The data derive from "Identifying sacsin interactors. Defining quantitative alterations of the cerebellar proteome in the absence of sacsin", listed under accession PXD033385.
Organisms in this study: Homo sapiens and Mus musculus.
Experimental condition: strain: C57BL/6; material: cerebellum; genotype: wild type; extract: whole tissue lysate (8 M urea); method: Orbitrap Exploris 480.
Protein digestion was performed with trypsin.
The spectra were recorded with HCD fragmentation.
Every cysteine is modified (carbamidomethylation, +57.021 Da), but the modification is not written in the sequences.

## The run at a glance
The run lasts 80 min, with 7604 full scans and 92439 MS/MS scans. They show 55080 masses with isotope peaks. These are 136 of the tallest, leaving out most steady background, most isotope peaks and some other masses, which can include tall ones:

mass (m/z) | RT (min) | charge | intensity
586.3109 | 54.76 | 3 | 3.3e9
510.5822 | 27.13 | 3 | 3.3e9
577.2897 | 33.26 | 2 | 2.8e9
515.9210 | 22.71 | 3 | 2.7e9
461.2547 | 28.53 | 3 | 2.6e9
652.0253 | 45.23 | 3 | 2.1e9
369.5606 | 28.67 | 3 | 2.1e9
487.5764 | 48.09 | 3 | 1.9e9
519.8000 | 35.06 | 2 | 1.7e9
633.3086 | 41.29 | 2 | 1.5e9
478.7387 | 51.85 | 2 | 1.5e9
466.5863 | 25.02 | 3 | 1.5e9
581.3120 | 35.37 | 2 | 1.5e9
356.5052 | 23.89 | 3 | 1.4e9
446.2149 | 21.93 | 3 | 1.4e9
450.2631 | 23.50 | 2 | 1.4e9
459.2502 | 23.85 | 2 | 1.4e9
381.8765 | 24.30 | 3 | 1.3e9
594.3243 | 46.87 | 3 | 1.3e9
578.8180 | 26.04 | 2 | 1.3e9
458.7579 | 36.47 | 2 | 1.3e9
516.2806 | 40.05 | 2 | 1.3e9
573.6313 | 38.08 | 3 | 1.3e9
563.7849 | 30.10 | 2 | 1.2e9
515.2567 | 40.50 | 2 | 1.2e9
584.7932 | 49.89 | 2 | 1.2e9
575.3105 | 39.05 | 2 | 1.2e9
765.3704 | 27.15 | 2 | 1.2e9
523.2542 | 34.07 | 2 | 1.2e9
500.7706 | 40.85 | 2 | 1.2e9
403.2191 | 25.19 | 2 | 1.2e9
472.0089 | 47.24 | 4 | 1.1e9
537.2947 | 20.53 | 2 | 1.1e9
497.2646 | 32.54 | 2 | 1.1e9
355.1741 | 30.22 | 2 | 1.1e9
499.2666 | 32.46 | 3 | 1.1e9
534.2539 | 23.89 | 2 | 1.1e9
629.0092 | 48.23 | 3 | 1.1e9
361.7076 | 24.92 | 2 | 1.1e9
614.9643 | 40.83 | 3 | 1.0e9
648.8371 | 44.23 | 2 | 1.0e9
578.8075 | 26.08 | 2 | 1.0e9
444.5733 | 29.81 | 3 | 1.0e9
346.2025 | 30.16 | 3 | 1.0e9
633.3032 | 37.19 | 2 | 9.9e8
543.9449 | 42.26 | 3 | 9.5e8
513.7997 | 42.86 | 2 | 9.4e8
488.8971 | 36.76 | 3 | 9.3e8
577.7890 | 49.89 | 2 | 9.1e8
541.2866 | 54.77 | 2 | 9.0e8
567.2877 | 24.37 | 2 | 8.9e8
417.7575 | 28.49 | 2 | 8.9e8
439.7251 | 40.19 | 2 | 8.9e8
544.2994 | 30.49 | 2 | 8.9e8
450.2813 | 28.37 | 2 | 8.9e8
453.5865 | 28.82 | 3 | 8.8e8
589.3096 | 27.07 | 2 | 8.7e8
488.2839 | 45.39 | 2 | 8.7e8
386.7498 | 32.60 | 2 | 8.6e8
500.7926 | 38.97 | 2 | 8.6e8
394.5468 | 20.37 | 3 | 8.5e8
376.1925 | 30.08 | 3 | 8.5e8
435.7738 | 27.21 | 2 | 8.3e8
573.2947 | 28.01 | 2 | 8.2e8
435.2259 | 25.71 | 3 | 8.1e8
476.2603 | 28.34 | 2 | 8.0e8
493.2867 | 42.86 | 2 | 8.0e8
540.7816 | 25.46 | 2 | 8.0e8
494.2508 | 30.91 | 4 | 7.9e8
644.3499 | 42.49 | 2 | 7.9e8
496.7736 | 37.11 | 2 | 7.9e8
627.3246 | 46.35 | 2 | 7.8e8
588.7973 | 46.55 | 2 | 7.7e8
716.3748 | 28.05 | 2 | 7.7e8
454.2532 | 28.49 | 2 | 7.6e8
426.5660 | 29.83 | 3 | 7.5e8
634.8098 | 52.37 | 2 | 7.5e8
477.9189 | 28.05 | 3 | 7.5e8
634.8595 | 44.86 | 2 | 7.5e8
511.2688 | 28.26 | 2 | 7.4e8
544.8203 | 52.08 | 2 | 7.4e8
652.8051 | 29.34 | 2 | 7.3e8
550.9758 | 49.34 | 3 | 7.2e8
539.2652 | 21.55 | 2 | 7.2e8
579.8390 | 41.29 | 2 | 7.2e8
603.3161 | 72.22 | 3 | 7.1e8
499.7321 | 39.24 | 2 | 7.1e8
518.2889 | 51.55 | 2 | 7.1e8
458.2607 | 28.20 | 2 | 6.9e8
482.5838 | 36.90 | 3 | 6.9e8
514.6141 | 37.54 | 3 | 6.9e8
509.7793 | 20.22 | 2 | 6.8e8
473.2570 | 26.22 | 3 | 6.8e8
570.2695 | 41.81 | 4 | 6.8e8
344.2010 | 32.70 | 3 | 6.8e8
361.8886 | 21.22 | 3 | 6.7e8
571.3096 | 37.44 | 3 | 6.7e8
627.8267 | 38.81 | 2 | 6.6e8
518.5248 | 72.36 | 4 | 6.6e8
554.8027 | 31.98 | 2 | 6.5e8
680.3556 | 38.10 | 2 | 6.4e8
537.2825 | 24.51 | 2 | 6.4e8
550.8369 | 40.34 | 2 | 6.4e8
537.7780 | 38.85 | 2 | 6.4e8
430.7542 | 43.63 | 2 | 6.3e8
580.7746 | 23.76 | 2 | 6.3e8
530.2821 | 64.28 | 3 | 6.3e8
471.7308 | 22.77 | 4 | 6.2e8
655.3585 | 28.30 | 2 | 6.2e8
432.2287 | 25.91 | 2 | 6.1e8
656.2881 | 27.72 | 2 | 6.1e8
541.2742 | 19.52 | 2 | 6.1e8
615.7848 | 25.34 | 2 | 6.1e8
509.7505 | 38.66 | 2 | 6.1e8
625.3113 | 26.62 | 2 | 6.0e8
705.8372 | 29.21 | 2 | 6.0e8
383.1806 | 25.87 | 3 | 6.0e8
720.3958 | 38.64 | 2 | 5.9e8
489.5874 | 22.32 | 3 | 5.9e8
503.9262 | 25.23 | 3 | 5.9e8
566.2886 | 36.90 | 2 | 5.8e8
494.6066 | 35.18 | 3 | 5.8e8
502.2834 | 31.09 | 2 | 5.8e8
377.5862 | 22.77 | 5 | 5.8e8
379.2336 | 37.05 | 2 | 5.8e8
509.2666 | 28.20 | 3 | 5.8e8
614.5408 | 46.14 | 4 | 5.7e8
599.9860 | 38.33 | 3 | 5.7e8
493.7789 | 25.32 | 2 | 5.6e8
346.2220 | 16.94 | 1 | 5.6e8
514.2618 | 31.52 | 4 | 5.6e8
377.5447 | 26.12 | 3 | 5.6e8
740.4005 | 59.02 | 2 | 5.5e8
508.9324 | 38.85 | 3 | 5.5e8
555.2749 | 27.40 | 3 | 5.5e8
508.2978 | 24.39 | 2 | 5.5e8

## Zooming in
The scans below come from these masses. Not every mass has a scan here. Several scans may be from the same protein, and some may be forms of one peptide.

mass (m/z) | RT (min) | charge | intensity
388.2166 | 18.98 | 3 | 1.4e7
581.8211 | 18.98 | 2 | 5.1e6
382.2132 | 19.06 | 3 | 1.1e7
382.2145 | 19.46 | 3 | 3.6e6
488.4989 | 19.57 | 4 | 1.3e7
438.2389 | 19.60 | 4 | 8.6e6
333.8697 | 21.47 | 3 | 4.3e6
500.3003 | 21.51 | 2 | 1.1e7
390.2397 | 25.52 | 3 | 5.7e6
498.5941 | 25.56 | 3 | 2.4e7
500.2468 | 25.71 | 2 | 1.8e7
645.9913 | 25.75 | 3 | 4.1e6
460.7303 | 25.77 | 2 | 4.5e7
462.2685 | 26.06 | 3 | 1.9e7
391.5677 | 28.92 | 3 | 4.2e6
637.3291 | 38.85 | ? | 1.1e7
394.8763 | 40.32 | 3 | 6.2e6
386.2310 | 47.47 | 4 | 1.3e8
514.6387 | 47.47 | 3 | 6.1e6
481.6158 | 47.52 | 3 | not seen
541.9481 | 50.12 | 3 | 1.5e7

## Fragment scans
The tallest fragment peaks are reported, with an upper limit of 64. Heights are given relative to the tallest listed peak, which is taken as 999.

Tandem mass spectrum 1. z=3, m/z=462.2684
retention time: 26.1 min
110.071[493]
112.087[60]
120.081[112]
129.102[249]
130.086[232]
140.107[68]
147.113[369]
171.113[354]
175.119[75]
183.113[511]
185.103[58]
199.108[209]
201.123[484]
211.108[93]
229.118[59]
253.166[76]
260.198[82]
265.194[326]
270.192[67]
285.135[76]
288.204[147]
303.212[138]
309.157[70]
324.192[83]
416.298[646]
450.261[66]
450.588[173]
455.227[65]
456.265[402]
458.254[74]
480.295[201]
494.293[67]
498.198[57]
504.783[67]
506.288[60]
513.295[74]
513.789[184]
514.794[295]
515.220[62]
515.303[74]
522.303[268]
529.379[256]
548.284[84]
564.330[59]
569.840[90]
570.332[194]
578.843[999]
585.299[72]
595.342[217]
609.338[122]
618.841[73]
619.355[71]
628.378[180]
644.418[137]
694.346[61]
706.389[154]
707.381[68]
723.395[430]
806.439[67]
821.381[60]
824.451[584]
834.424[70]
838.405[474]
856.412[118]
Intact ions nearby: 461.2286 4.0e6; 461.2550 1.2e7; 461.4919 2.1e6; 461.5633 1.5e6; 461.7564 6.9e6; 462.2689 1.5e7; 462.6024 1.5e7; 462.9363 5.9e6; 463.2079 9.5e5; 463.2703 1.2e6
Sequence: EVLRENDLLRK, confident
From: ELKS/Rab6-interacting/CAST family member 1 (Erc1, Q99MI1)
Interpreted peaks:
112.087 → imm R-NH3
129.102 → y1-H2O
130.086 → y1-NH3
147.113 → y1
201.123 → a2
211.108 → b2-H2O
229.118 → b2
265.194 → y4²⁺
270.192 → int. LR
303.212 → y2
324.192 → b3-H2O
416.298 → y3
456.265 → p-H2O³⁺
480.295 → b4-H2O
513.295 → y8-H2O²⁺
513.789 → y8-NH3²⁺
515.220 → int. REND
522.303 → y8²⁺
529.379 → y4
569.840 → y9-H2O²⁺
570.332 → y9-NH3²⁺
578.843 → y9²⁺
609.338 → b5-H2O
628.378 → y10²⁺
838.405 → b7-H2O
856.412 → b7

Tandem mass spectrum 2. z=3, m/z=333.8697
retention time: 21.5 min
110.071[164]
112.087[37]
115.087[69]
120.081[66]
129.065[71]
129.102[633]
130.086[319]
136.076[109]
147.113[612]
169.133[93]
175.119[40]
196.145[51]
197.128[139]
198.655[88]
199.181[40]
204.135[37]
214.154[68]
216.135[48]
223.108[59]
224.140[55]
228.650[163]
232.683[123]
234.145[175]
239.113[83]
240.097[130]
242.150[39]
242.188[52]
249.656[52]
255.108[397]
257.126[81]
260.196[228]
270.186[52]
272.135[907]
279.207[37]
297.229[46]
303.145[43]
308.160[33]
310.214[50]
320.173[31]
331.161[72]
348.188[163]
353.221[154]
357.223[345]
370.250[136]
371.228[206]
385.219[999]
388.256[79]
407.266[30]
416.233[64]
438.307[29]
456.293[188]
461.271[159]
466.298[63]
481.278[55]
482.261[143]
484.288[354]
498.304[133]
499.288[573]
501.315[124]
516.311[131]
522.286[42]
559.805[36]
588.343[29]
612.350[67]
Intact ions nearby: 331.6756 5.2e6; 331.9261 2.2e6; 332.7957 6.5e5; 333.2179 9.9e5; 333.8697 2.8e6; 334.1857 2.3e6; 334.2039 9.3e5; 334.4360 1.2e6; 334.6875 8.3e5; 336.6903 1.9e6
Sequence: DRLVQQLK, confident
From: ELKS/Rab6-interacting/CAST family member 1 (Erc1, Q99MI1)
Interpreted peaks:
112.087 → imm R-NH3
129.102 → y1-H2O
130.086 → y1-NH3
147.113 → y1
214.154 → int. QL-CO
242.150 → int. QL
242.188 → y2-H2O
255.108 → b2-NH3
257.126 → int. QQ
260.196 → y2
272.135 → b2
357.223 → a3
371.228 → y3-NH3
385.219 → b3
388.256 → y3
456.293 → a4
484.288 → b4
498.304 → y4-H2O
499.288 → y4-NH3
516.311 → y4
612.350 → b5

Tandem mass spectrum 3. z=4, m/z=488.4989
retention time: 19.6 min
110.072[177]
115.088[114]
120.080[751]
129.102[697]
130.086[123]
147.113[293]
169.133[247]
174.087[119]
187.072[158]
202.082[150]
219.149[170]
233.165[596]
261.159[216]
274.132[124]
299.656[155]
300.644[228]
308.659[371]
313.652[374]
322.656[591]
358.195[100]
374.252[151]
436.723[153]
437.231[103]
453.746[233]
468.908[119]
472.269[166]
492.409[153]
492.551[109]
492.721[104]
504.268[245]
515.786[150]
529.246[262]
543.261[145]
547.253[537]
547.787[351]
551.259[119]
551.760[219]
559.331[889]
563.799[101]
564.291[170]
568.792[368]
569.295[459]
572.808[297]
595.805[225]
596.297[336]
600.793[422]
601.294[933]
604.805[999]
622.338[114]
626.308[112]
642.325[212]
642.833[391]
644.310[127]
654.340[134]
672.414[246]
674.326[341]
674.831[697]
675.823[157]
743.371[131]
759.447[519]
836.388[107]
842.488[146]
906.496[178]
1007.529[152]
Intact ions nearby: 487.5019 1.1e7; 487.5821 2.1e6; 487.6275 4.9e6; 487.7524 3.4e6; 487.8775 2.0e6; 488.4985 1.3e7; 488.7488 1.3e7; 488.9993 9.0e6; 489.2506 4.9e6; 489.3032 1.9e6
Sequence: MKGETPVNSTM(ox)SIGQARK, confident
From: Guanine nucleotide-binding protein G(I)/G(S)/G(O) subunit gamma-3 (Gng3, P63216)
Interpreted peaks:
129.102 → y1-H2O
130.086 → y1-NH3
147.113 → y1
174.087 → int. NS-CO
187.072 → int. GE
202.082 → int. NS
274.132 → b5²⁺
313.652 → b6-H2O²⁺
322.656 → b6²⁺
374.252 → y3
453.746 → y8²⁺
468.908 → y13³⁺
472.269 → y9-CH4SO²⁺
504.268 → y9²⁺
515.786 → y10-CH4SO²⁺
529.246 → b5-H2O
547.253 → b5
547.787 → y10²⁺
559.331 → y5
572.808 → y11-CH4SO²⁺
595.805 → y11-H2O²⁺
596.297 → y11-NH3²⁺
604.805 → y11²⁺
622.338 → y12-CH4SO²⁺
644.310 → b6
654.340 → y12²⁺
672.414 → y6
743.371 → b7
759.447 → y7
842.488 → y8-CH4SO
1007.529 → y9

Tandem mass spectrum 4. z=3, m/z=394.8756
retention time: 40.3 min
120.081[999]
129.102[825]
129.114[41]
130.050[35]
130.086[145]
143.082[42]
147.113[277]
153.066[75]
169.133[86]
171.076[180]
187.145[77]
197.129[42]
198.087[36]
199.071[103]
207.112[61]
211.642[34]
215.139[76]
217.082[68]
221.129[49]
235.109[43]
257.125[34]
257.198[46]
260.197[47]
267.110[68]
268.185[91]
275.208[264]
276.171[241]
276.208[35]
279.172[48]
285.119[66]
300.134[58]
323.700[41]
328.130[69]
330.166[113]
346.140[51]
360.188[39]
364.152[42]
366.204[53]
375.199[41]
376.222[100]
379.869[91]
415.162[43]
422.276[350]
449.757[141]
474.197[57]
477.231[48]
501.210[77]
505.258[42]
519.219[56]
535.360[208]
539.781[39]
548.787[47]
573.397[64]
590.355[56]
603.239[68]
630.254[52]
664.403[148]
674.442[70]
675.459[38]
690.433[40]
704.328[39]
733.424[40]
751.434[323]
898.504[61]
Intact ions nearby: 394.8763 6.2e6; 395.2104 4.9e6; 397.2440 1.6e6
Sequence: NST(-h2o)FSELFKK, possible; else NS(-h2o)TFSELFKK, unlikely; else NS(-h2o)TFSEIFKK, unlikely
From: Transketolase (Tkt, P40142)
Interpreted peaks (top candidate):
120.081 → imm F
129.102 → y1-H2O
130.086 → y1-NH3
143.082 → int. ST(-h2o)-CO
147.113 → y1
153.066 → int. ST(-h2o)-H2O
171.076 → int. ST(-h2o)
199.071 → int. SE-H2O
207.112 → int. FS-CO
211.642 → y3²⁺
217.082 → int. SE
235.109 → int. FS
257.125 → a3
257.198 → y2-H2O
267.110 → b3-H2O
268.185 → y4²⁺
275.208 → y2
276.171 → int. FK
285.119 → b3
323.700 → y5-H2O²⁺
330.166 → int. SEL
346.140 → int. FSE-H2O
364.152 → int. FSE
376.222 → y6²⁺
415.162 → b4-NH3
422.276 → y3
449.757 → y7²⁺
477.231 → int. FSEL
501.210 → b5-H2O
519.219 → b5
535.360 → y4
630.254 → b6-H2O
664.403 → y5
733.424 → y6-H2O
751.434 → y6
898.504 → y7

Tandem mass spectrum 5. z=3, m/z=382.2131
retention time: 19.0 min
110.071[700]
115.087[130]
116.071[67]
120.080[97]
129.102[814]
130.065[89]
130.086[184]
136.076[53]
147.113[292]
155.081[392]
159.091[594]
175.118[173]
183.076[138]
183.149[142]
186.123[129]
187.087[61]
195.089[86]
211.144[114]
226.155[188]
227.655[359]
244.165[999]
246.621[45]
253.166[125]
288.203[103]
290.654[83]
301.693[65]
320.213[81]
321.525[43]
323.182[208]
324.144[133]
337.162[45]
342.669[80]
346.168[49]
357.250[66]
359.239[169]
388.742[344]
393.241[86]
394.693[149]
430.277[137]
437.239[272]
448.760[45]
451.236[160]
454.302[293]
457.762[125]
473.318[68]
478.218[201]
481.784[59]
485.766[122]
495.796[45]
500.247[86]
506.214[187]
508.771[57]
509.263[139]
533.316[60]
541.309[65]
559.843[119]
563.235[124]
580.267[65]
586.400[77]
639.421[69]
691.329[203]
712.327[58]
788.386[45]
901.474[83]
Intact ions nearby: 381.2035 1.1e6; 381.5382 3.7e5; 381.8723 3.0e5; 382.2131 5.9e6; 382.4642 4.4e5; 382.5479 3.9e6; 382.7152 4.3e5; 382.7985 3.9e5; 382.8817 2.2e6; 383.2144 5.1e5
Sequence: (pyro)-EAWHGKPLPK, likely
From: Transketolase (Tkt, P40142), if the peptide is right
Interpreted peaks:
110.071 → imm H
129.102 → y1-H2O
130.086 → y1-NH3
147.113 → y1
155.081 → a2
159.091 → imm W
183.076 → b2
183.149 → int. PL-CO
186.123 → int. GK
195.089 → int. HG
211.144 → int. PL
226.155 → y2-H2O
227.655 → y4²⁺
244.165 → y2
320.213 → y6²⁺
321.525 → y8³⁺
323.182 → int. HGK
324.144 → int. WH
337.162 → b6-H2O²⁺
346.168 → b6²⁺
357.250 → y3
388.742 → y7²⁺
394.693 → b7²⁺
451.236 → b8²⁺
454.302 → y4
478.218 → a4
481.784 → y8²⁺
506.214 → b4
509.263 → int. WHGK
563.235 → b5
639.421 → y6
691.329 → b6
788.386 → b7
901.474 → b8

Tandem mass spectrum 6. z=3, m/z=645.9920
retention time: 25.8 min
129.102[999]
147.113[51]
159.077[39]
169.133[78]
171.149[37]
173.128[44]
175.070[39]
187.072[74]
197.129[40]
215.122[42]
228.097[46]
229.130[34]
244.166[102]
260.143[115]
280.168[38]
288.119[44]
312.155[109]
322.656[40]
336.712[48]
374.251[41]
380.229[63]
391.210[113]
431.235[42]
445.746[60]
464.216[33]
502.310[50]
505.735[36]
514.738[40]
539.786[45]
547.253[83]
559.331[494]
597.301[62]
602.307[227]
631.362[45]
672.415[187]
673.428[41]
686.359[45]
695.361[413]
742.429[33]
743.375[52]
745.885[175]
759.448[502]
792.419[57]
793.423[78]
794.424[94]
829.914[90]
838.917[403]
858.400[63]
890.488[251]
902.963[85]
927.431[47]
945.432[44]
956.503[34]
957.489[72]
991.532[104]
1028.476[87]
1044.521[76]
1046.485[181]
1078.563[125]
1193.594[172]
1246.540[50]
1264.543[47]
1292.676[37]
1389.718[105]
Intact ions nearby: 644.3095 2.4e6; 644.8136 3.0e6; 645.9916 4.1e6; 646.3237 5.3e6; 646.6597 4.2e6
Relative to scan 3, this peptide measures about 15.01 Da lighter. The peaks in common include that scan's b5, b6²⁺, b7, y1, y3, y5, y6 and y7. Shifted by that mass, divided by the ion's charge: that scan's y11²⁺ to 597.301.
Sequence: MKGETPVN(deam)STMSIGQARK, confident
From: Guanine nucleotide-binding protein G(I)/G(S)/G(O) subunit gamma-3 (Gng3, P63216)
Interpreted peaks:
129.102 → y1-H2O
147.113 → y1
159.077 → int. GE-CO
169.133 → int. PV-CO
187.072 → int. GE
197.129 → int. PV
260.143 → b2
280.168 → y5²⁺
288.119 → int. GET
312.155 → int. PVN(deam)
322.656 → b6²⁺
336.712 → y6²⁺
374.251 → y3
380.229 → y7²⁺
445.746 → y8²⁺
464.216 → b9-H2O²⁺
502.310 → y4
514.738 → b10-H2O²⁺
539.786 → y10²⁺
547.253 → b5
559.331 → y5
597.301 → y11²⁺
602.307 → y17³⁺
672.415 → y6
686.359 → y13-H2O²⁺
695.361 → y13²⁺
742.429 → y7-NH3
743.375 → b7
745.885 → y14²⁺
759.448 → y7
829.914 → y16-H2O²⁺
838.917 → y16²⁺
858.400 → b8
890.488 → y8
902.963 → y17²⁺
927.431 → b9-H2O
945.432 → b9
991.532 → y9
1028.476 → b10-H2O
1046.485 → b10
1078.563 → y10
1193.594 → y11
1246.540 → b12-H2O
1264.543 → b12
1389.718 → y13

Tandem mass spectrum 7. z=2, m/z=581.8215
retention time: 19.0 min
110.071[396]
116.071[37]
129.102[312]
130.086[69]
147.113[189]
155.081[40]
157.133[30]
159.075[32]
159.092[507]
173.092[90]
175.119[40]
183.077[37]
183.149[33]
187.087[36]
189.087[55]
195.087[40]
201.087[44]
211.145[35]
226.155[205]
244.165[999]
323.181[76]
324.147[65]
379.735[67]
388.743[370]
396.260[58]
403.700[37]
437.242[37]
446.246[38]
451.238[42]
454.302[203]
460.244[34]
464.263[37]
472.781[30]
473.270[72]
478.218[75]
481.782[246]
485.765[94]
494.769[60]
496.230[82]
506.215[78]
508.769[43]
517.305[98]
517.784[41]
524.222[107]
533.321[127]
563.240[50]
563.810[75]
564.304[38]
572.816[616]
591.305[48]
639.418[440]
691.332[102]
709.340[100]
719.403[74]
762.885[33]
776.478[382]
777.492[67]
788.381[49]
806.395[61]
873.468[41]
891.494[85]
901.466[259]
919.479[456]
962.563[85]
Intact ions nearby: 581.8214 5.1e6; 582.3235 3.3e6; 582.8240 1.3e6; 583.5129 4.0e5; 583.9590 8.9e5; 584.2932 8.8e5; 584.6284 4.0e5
Sequence: EAWHGKPLPK, confident
From: Transketolase (Tkt, P40142)
Interpreted peaks:
110.071 → imm H
129.102 → y1-H2O
130.086 → y1-NH3
147.113 → y1
159.092 → imm W
173.092 → a2
183.077 → b2-H2O
183.149 → int. PL-CO
195.087 → int. HG
201.087 → b2
211.145 → int. PL
226.155 → y2-H2O
244.165 → y2
323.181 → int. HGK
324.147 → int. WH
388.743 → y7²⁺
396.260 → int. GKPL
403.700 → b7²⁺
451.238 → b8-H2O²⁺
454.302 → y4
460.244 → b8²⁺
473.270 → y8-NH3²⁺
481.782 → y8²⁺
496.230 → a4
506.215 → b4-H2O
508.769 → b9²⁺
517.305 → y9²⁺
524.222 → b4
563.240 → b5-H2O
572.816 → p-H2O²⁺
639.418 → y6
691.332 → b6-H2O
709.340 → b6
776.478 → y7
788.381 → b7-H2O
806.395 → b7
901.466 → b8-H2O
919.479 → b8
962.563 → y8

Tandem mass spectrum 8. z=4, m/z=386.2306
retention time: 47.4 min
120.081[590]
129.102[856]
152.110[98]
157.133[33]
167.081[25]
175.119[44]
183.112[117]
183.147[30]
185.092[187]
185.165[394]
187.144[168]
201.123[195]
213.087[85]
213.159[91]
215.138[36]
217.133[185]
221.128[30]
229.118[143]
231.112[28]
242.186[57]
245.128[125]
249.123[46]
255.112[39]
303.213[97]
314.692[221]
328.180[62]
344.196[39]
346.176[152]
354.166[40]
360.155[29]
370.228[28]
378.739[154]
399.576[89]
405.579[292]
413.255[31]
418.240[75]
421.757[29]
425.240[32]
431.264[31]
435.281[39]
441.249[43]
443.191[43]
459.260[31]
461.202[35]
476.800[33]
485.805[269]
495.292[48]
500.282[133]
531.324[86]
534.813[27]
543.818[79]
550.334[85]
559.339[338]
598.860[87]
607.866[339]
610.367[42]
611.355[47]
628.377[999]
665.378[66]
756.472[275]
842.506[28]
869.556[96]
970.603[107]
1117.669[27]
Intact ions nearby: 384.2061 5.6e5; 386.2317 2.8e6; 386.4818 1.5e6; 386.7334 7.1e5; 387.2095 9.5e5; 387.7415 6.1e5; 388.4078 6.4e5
Sequence: VLDPFTIKPLDRK, confident
From: Transketolase (Tkt, P40142)
Interpreted peaks:
120.081 → imm F
129.102 → y1-H2O
152.110 → y2²⁺
185.092 → int. DP-CO
185.165 → a2
187.144 → int. TI-CO
201.123 → int. LD-CO
213.087 → int. DP
213.159 → b2
215.138 → int. TI
217.133 → int. PF-CO
221.128 → int. FT-CO
229.118 → int. LD
231.112 → int. FT-H2O
242.186 → int. IK
245.128 → int. PF
249.123 → int. FT
303.213 → y2
314.692 → y5²⁺
346.176 → int. PFT
360.155 → int. DPF
370.228 → y6-NH3²⁺
378.739 → y6²⁺
405.579 → y10³⁺
418.240 → y3
425.240 → b4
435.281 → y7²⁺
459.260 → int. PFTI
461.202 → int. DPFT
476.800 → y8-H2O²⁺
485.805 → y8²⁺
531.324 → y4
550.334 → y9-H2O²⁺
559.339 → y9²⁺
598.860 → y10-H2O²⁺
607.866 → y10²⁺
610.367 → y5-H2O
611.355 → y5-NH3
628.377 → y5
665.378 → y11²⁺
756.472 → y6
869.556 → y7
970.603 → y8
1117.669 → y9

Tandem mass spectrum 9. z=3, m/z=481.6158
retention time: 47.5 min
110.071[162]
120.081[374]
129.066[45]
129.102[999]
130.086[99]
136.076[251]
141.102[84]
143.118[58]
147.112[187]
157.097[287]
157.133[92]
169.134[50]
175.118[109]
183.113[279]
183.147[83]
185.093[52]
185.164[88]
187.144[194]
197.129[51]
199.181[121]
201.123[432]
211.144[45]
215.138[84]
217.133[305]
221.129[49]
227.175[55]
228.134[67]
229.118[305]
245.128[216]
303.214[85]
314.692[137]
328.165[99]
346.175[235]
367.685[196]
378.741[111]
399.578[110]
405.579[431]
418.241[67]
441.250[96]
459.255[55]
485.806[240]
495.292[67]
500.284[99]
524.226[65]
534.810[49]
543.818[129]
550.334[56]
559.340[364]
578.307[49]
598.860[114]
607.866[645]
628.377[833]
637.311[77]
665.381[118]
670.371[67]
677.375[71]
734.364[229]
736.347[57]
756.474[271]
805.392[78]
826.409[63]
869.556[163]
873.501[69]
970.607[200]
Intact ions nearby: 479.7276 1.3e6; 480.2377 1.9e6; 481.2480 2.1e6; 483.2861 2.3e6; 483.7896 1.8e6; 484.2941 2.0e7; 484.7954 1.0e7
Compared with scan 8, the neutral mass is about 99.07 Da lighter. Recurring here: that scan's y6²⁺, y7, y8, y8²⁺, y9²⁺, y10²⁺, y10³⁺ and y11²⁺.
Sequence: LDPFTIKPLDRK, confident
From: Transketolase (Tkt, P40142)
Interpreted peaks:
120.081 → imm F
129.102 → y1-H2O
130.086 → y1-NH3
147.112 → y1
183.147 → int. PL-CO
187.144 → int. TI-CO
197.129 → int. TI-H2O
201.123 → a2
211.144 → int. PL
215.138 → int. TI
217.133 → int. PF-CO
229.118 → b2
245.128 → int. PF
303.214 → y2
314.692 → y5²⁺
328.165 → int. PFT-H2O
346.175 → int. PFT
378.741 → y6²⁺
405.579 → y10³⁺
418.241 → y3
485.806 → y8²⁺
550.334 → y9-H2O²⁺
559.340 → y9²⁺
598.860 → y10-H2O²⁺
607.866 → y10²⁺
628.377 → y5
665.381 → y11²⁺
756.474 → y6
869.556 → y7
970.607 → y8

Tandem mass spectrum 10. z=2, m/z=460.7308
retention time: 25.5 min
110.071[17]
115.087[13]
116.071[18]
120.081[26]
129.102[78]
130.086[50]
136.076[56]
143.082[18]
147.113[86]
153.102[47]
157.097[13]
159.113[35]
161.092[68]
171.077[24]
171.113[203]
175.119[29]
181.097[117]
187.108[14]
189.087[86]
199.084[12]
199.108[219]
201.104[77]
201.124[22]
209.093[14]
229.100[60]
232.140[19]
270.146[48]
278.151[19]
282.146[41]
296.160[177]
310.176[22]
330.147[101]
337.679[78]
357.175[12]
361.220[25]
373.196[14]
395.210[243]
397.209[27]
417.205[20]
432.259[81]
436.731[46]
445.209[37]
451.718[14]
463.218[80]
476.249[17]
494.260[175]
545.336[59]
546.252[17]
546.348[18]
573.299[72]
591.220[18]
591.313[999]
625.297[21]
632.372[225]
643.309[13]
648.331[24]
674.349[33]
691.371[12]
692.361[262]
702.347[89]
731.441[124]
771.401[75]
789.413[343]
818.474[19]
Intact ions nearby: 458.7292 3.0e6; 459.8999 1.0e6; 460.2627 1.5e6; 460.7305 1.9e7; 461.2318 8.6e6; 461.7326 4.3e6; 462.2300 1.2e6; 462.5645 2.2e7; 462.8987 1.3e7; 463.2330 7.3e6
Sequence: MPTPPSYK, confident
From: Transketolase (Tkt, P40142)
Interpreted peaks:
129.102 → y1-H2O
130.086 → y1-NH3
136.076 → imm Y
147.113 → y1
171.113 → int. PT-CO
181.097 → int. PT-H2O
199.108 → int. PT
201.104 → a2
229.100 → b2
282.146 → int. PPS
296.160 → y5²⁺
310.176 → y2
330.147 → b3
337.679 → y6-H2O²⁺
395.210 → y7²⁺
397.209 → y3
445.209 → int. PPSY
476.249 → y4-H2O
494.260 → y4
573.299 → y5-H2O
591.313 → y5
643.309 → int. PTPPSY
674.349 → y6-H2O
692.361 → y6
771.401 → y7-H2O
789.413 → y7

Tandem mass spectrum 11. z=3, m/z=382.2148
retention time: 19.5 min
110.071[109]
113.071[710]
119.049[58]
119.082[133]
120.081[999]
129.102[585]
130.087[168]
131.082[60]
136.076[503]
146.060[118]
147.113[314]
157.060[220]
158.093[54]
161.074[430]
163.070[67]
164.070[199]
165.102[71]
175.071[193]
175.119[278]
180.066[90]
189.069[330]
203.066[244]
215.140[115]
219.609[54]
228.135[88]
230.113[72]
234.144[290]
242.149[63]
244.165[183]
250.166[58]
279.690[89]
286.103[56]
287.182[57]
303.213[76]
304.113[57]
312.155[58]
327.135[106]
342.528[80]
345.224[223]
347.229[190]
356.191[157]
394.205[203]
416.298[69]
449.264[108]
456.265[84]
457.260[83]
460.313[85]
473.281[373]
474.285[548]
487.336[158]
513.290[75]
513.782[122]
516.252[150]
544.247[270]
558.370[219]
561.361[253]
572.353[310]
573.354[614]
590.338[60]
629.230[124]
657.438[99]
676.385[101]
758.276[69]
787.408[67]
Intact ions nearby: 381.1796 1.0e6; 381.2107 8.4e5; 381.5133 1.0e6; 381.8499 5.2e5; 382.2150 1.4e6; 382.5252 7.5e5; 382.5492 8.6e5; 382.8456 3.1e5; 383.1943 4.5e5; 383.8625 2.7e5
Sequence: TQEEVAALKR, probable
From: ELKS/Rab6-interacting/CAST family member 1 (Erc1, Q99MI1)
Interpreted peaks:
158.093 → y1-NH3
175.119 → y1
230.113 → b2
279.690 → y5²⁺
303.213 → y2
416.298 → y3
449.264 → y8-H2O²⁺
487.336 → y4
513.290 → y9-H2O²⁺
513.782 → y9-NH3²⁺
558.370 → y5
657.438 → y6

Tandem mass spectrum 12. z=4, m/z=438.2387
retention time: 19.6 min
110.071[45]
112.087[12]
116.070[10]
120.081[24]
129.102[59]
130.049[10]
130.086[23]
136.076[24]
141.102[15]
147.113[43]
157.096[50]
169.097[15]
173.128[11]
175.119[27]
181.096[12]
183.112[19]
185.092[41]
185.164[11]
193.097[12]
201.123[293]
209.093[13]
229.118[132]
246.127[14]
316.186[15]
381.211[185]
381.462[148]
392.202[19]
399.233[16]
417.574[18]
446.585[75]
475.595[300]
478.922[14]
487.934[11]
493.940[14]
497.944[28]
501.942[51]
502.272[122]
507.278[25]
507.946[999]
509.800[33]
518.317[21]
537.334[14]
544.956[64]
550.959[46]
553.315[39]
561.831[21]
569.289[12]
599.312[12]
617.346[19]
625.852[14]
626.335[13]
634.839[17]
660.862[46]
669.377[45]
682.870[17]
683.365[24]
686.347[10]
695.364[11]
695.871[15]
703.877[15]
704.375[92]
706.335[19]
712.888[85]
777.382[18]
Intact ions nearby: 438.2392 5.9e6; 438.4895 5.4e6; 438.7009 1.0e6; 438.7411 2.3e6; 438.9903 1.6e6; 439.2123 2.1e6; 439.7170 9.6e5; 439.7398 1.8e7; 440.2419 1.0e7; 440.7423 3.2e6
Sequence: VEPSSQSPGRSPRLPR, confident
From: ELKS/Rab6-interacting/CAST family member 1 (Erc1, Q99MI1)
Interpreted peaks:
112.087 → imm R-NH3
157.096 → int. PS-CO
175.119 → y1
185.092 → int. PS
201.123 → a2
229.118 → b2
381.211 → y14⁴⁺
381.462 → y14⁴⁺ iso1
417.574 → y11³⁺
446.585 → y12³⁺
475.595 → y13³⁺
507.946 → y14³⁺
509.800 → y9-NH3²⁺
518.317 → y9²⁺
550.959 → y15³⁺
553.315 → y10-NH3²⁺
561.831 → y10²⁺
617.346 → y11-NH3²⁺
625.852 → y11²⁺
660.862 → y12-NH3²⁺
669.377 → y12²⁺
703.877 → y13-H2O²⁺
704.375 → y13-NH3²⁺
712.888 → y13²⁺

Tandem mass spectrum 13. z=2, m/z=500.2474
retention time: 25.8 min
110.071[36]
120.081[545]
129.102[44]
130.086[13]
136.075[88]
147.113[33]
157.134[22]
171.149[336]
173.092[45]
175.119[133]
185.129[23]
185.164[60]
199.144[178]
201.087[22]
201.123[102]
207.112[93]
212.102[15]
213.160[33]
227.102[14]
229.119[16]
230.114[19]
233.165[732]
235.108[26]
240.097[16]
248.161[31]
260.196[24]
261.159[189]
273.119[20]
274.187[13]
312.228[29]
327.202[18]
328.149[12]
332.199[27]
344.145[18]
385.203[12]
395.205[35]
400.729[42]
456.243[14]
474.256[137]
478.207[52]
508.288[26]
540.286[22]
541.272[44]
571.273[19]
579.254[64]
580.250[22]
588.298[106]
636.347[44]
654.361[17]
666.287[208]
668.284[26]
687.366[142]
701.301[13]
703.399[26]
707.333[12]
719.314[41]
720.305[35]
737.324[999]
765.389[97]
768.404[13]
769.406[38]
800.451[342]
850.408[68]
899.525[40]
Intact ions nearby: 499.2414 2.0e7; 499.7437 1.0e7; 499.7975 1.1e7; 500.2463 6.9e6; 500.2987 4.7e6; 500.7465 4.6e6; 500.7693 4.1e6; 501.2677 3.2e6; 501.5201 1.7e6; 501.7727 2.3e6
Sequence: AYEQLGYR, probable
From: Sodium-coupled neutral amino acid transporter 3 (Slc38a3, Q9DCP2)
Interpreted peaks:
136.075 → imm Y
175.119 → y1
207.112 → a2
235.108 → b2
395.205 → y3
508.288 → y4
636.347 → y5
765.389 → y6
Further peaks fit a co-eluting peptide: VVIVNPETK (2+), giving y1 147.113, b2 199.144, y2 248.161, b3 312.228, y4 474.256, y5 588.298, y6 687.366, y7 800.451, y8 899.525

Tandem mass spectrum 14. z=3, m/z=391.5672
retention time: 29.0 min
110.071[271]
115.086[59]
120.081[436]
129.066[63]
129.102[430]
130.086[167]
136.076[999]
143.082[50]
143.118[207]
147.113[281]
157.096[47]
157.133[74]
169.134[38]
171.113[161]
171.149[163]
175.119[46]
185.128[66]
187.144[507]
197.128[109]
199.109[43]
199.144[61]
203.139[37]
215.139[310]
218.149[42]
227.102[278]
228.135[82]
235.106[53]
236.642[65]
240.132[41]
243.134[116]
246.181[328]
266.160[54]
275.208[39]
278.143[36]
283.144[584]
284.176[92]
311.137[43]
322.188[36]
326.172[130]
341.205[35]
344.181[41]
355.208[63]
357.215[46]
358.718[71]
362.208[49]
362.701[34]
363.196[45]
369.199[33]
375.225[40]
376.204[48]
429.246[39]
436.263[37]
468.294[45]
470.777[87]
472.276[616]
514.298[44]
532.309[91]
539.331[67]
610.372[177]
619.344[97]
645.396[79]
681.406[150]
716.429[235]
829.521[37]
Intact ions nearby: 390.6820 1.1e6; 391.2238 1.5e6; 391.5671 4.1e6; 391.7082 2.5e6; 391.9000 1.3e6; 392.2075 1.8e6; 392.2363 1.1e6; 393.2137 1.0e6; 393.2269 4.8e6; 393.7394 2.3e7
Sequence: TLEIALEQKK, confident
From: ELKS/Rab6-interacting/CAST family member 1 (Erc1, Q99MI1)
Interpreted peaks:
129.102 → y1-H2O
130.086 → y1-NH3
147.113 → y1
187.144 → a2
197.128 → b2-H2O
215.139 → b2
275.208 → y2
326.172 → b3-H2O
344.181 → b3
358.718 → y6²⁺
470.777 → y8-H2O²⁺
514.298 → y4-H2O
532.309 → y4
645.396 → y5
716.429 → y6
829.521 → y7

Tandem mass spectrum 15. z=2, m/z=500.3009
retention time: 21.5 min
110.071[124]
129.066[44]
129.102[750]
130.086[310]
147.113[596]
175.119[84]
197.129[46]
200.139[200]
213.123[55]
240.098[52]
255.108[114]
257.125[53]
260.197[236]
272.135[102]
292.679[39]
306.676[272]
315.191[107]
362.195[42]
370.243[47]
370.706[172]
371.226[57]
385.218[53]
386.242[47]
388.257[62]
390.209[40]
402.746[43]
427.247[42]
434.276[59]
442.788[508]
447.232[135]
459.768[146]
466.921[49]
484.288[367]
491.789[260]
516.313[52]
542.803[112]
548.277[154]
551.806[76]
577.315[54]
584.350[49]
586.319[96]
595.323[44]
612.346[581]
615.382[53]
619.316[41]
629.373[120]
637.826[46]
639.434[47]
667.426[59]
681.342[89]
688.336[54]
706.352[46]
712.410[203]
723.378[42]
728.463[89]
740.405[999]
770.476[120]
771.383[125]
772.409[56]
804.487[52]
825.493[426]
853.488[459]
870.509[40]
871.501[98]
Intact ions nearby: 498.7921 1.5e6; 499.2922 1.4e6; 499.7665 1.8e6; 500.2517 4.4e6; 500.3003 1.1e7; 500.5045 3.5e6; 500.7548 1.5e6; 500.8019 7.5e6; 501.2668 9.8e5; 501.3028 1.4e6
The same neutral mass as scan 2, in a different charge state and at about the same time. Shared peaks include that scan's b2, b3, b4, b5, y1, y2, y3 and y4.
Sequence: DRLVQQLK, confident
From: ELKS/Rab6-interacting/CAST family member 1 (Erc1, Q99MI1)
Interpreted peaks:
129.102 → y1-H2O
130.086 → y1-NH3
147.113 → y1
255.108 → b2-NH3
257.125 → int. QQ
260.197 → y2
272.135 → b2
306.676 → b5²⁺
362.195 → b6-NH3²⁺
370.243 → y3-H2O
370.706 → b6²⁺
371.226 → y3-NH3
385.218 → b3
388.257 → y3
427.247 → b7²⁺
434.276 → y7-NH3²⁺
442.788 → y7²⁺
484.288 → b4
491.789 → p-NH3²⁺
516.313 → y4
584.350 → a5
595.323 → b5-NH3
612.346 → b5
615.382 → y5
712.410 → a6
723.378 → b6-NH3
728.463 → y6
740.405 → b6
825.493 → a7
853.488 → b7

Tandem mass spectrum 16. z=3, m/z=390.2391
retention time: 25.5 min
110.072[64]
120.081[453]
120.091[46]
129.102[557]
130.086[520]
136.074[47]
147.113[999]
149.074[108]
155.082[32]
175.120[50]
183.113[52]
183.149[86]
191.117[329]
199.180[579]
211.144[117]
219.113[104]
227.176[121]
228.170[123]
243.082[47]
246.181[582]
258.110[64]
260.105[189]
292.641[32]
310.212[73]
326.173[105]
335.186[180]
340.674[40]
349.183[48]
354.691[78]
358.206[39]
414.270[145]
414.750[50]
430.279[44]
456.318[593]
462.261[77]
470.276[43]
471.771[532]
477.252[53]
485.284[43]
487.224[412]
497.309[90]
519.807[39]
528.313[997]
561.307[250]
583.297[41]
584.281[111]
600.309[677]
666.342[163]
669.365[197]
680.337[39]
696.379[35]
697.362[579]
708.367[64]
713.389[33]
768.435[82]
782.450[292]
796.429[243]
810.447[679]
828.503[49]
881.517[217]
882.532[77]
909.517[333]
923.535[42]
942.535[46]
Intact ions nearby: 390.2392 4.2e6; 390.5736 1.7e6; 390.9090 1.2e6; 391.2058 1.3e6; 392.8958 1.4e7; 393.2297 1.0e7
Sequence: ILNTRDPIVK, confident
From: Armadillo repeat-containing X-linked protein 3 (Armcx3, Q8BHS6)
Interpreted peaks:
129.102 → y1-H2O
130.086 → y1-NH3
147.113 → y1
183.149 → int. PI-CO
199.180 → a2
211.144 → int. PI
227.176 → b2
228.170 → y2-H2O
246.181 → y2
310.212 → int. PIV
326.173 → int. DPI
414.750 → y7²⁺
456.318 → y4
471.771 → y8²⁺
485.284 → int. LNTR
487.224 → int. NTRD
528.313 → y9²⁺
713.389 → b6
782.450 → a7
810.447 → b7
923.535 → b8
942.535 → y8

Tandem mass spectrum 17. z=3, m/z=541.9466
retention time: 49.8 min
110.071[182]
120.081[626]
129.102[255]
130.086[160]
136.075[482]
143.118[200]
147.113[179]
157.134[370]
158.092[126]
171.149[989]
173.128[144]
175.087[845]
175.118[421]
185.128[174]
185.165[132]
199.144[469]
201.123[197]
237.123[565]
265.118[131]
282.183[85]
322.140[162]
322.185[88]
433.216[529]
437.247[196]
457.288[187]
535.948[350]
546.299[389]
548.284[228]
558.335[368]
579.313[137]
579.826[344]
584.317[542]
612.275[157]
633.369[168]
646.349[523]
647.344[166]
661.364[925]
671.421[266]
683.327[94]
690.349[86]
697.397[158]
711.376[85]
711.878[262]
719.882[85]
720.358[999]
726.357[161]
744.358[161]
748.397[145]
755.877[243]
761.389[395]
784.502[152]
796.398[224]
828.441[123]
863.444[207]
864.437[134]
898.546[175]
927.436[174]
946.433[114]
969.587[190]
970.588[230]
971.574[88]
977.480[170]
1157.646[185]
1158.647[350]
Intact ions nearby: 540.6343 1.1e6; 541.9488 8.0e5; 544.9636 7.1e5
Sequence: LAPRQDDMLFYVR, confident
From: Uncharacterized protein KIAA0930 homolog (Q3UE31)
Interpreted peaks:
120.081 → imm F
136.075 → imm Y
157.134 → a2
158.092 → y1-NH3
175.118 → y1
185.128 → b2
282.183 → b3
437.247 → y3
535.948 → p-H2O³⁺
584.317 → y4
612.275 → int. PRQDD
697.397 → y5
720.358 → y11²⁺
755.877 → y12²⁺
796.398 → b7
828.441 → y6
927.436 → b8

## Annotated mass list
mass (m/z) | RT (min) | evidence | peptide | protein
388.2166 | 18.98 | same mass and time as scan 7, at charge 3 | EAWHGKPLPK | Tkt
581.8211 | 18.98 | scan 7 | EAWHGKPLPK | Tkt
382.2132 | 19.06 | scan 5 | (pyro)-EAWHGKPLPK (uncertain) | Tkt, if the peptide is right
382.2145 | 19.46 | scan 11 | TQEEVAALKR | Erc1
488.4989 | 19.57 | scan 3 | MKGETPVNSTM(ox)SIGQARK | Gng3
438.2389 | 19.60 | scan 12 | VEPSSQSPGRSPRLPR | Erc1
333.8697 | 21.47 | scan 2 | DRLVQQLK | Erc1
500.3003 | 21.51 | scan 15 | DRLVQQLK | Erc1
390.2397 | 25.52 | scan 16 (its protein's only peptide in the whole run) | ILNTRDPIVK | Armcx3 (rests on one peptide)
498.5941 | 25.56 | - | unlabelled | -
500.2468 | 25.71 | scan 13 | AYEQLGYR | Slc38a3
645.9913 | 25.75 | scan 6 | MKGETPVN(deam)STMSIGQARK | Gng3
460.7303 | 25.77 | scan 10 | MPTPPSYK | Tkt
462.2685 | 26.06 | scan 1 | EVLRENDLLRK | Erc1
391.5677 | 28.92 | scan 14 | TLEIALEQKK | Erc1
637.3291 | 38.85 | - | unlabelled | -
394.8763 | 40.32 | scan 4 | NST(-h2o)FSELFKK (site uncertain) | Tkt
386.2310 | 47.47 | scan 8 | VLDPFTIKPLDRK | Tkt
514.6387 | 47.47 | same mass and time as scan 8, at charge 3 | VLDPFTIKPLDRK | Tkt
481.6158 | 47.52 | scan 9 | LDPFTIKPLDRK | Tkt
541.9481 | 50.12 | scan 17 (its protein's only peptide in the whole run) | LAPRQDDMLFYVR | Uncharacterized protein KIAA0930 homolog (Q3UE31) (rests on one peptide)

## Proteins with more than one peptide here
- Scans 1, 2, 11, 12, 14 and 15: 5 peptides of ELKS/Rab6-interacting/CAST family member 1 (Erc1, Q99MI1). These scans cover residues 11-26, 160-170, 698-707, 958-967 and 970-977 of its 1120 residues.
- Scans 4, 7, 8, 9 and 10: 5 peptides of Transketolase (Tkt, P40142). These scans cover residues 255-264, 303-310, 344-353 and 531-543 of its 623 residues. Scan 5 may belong here too.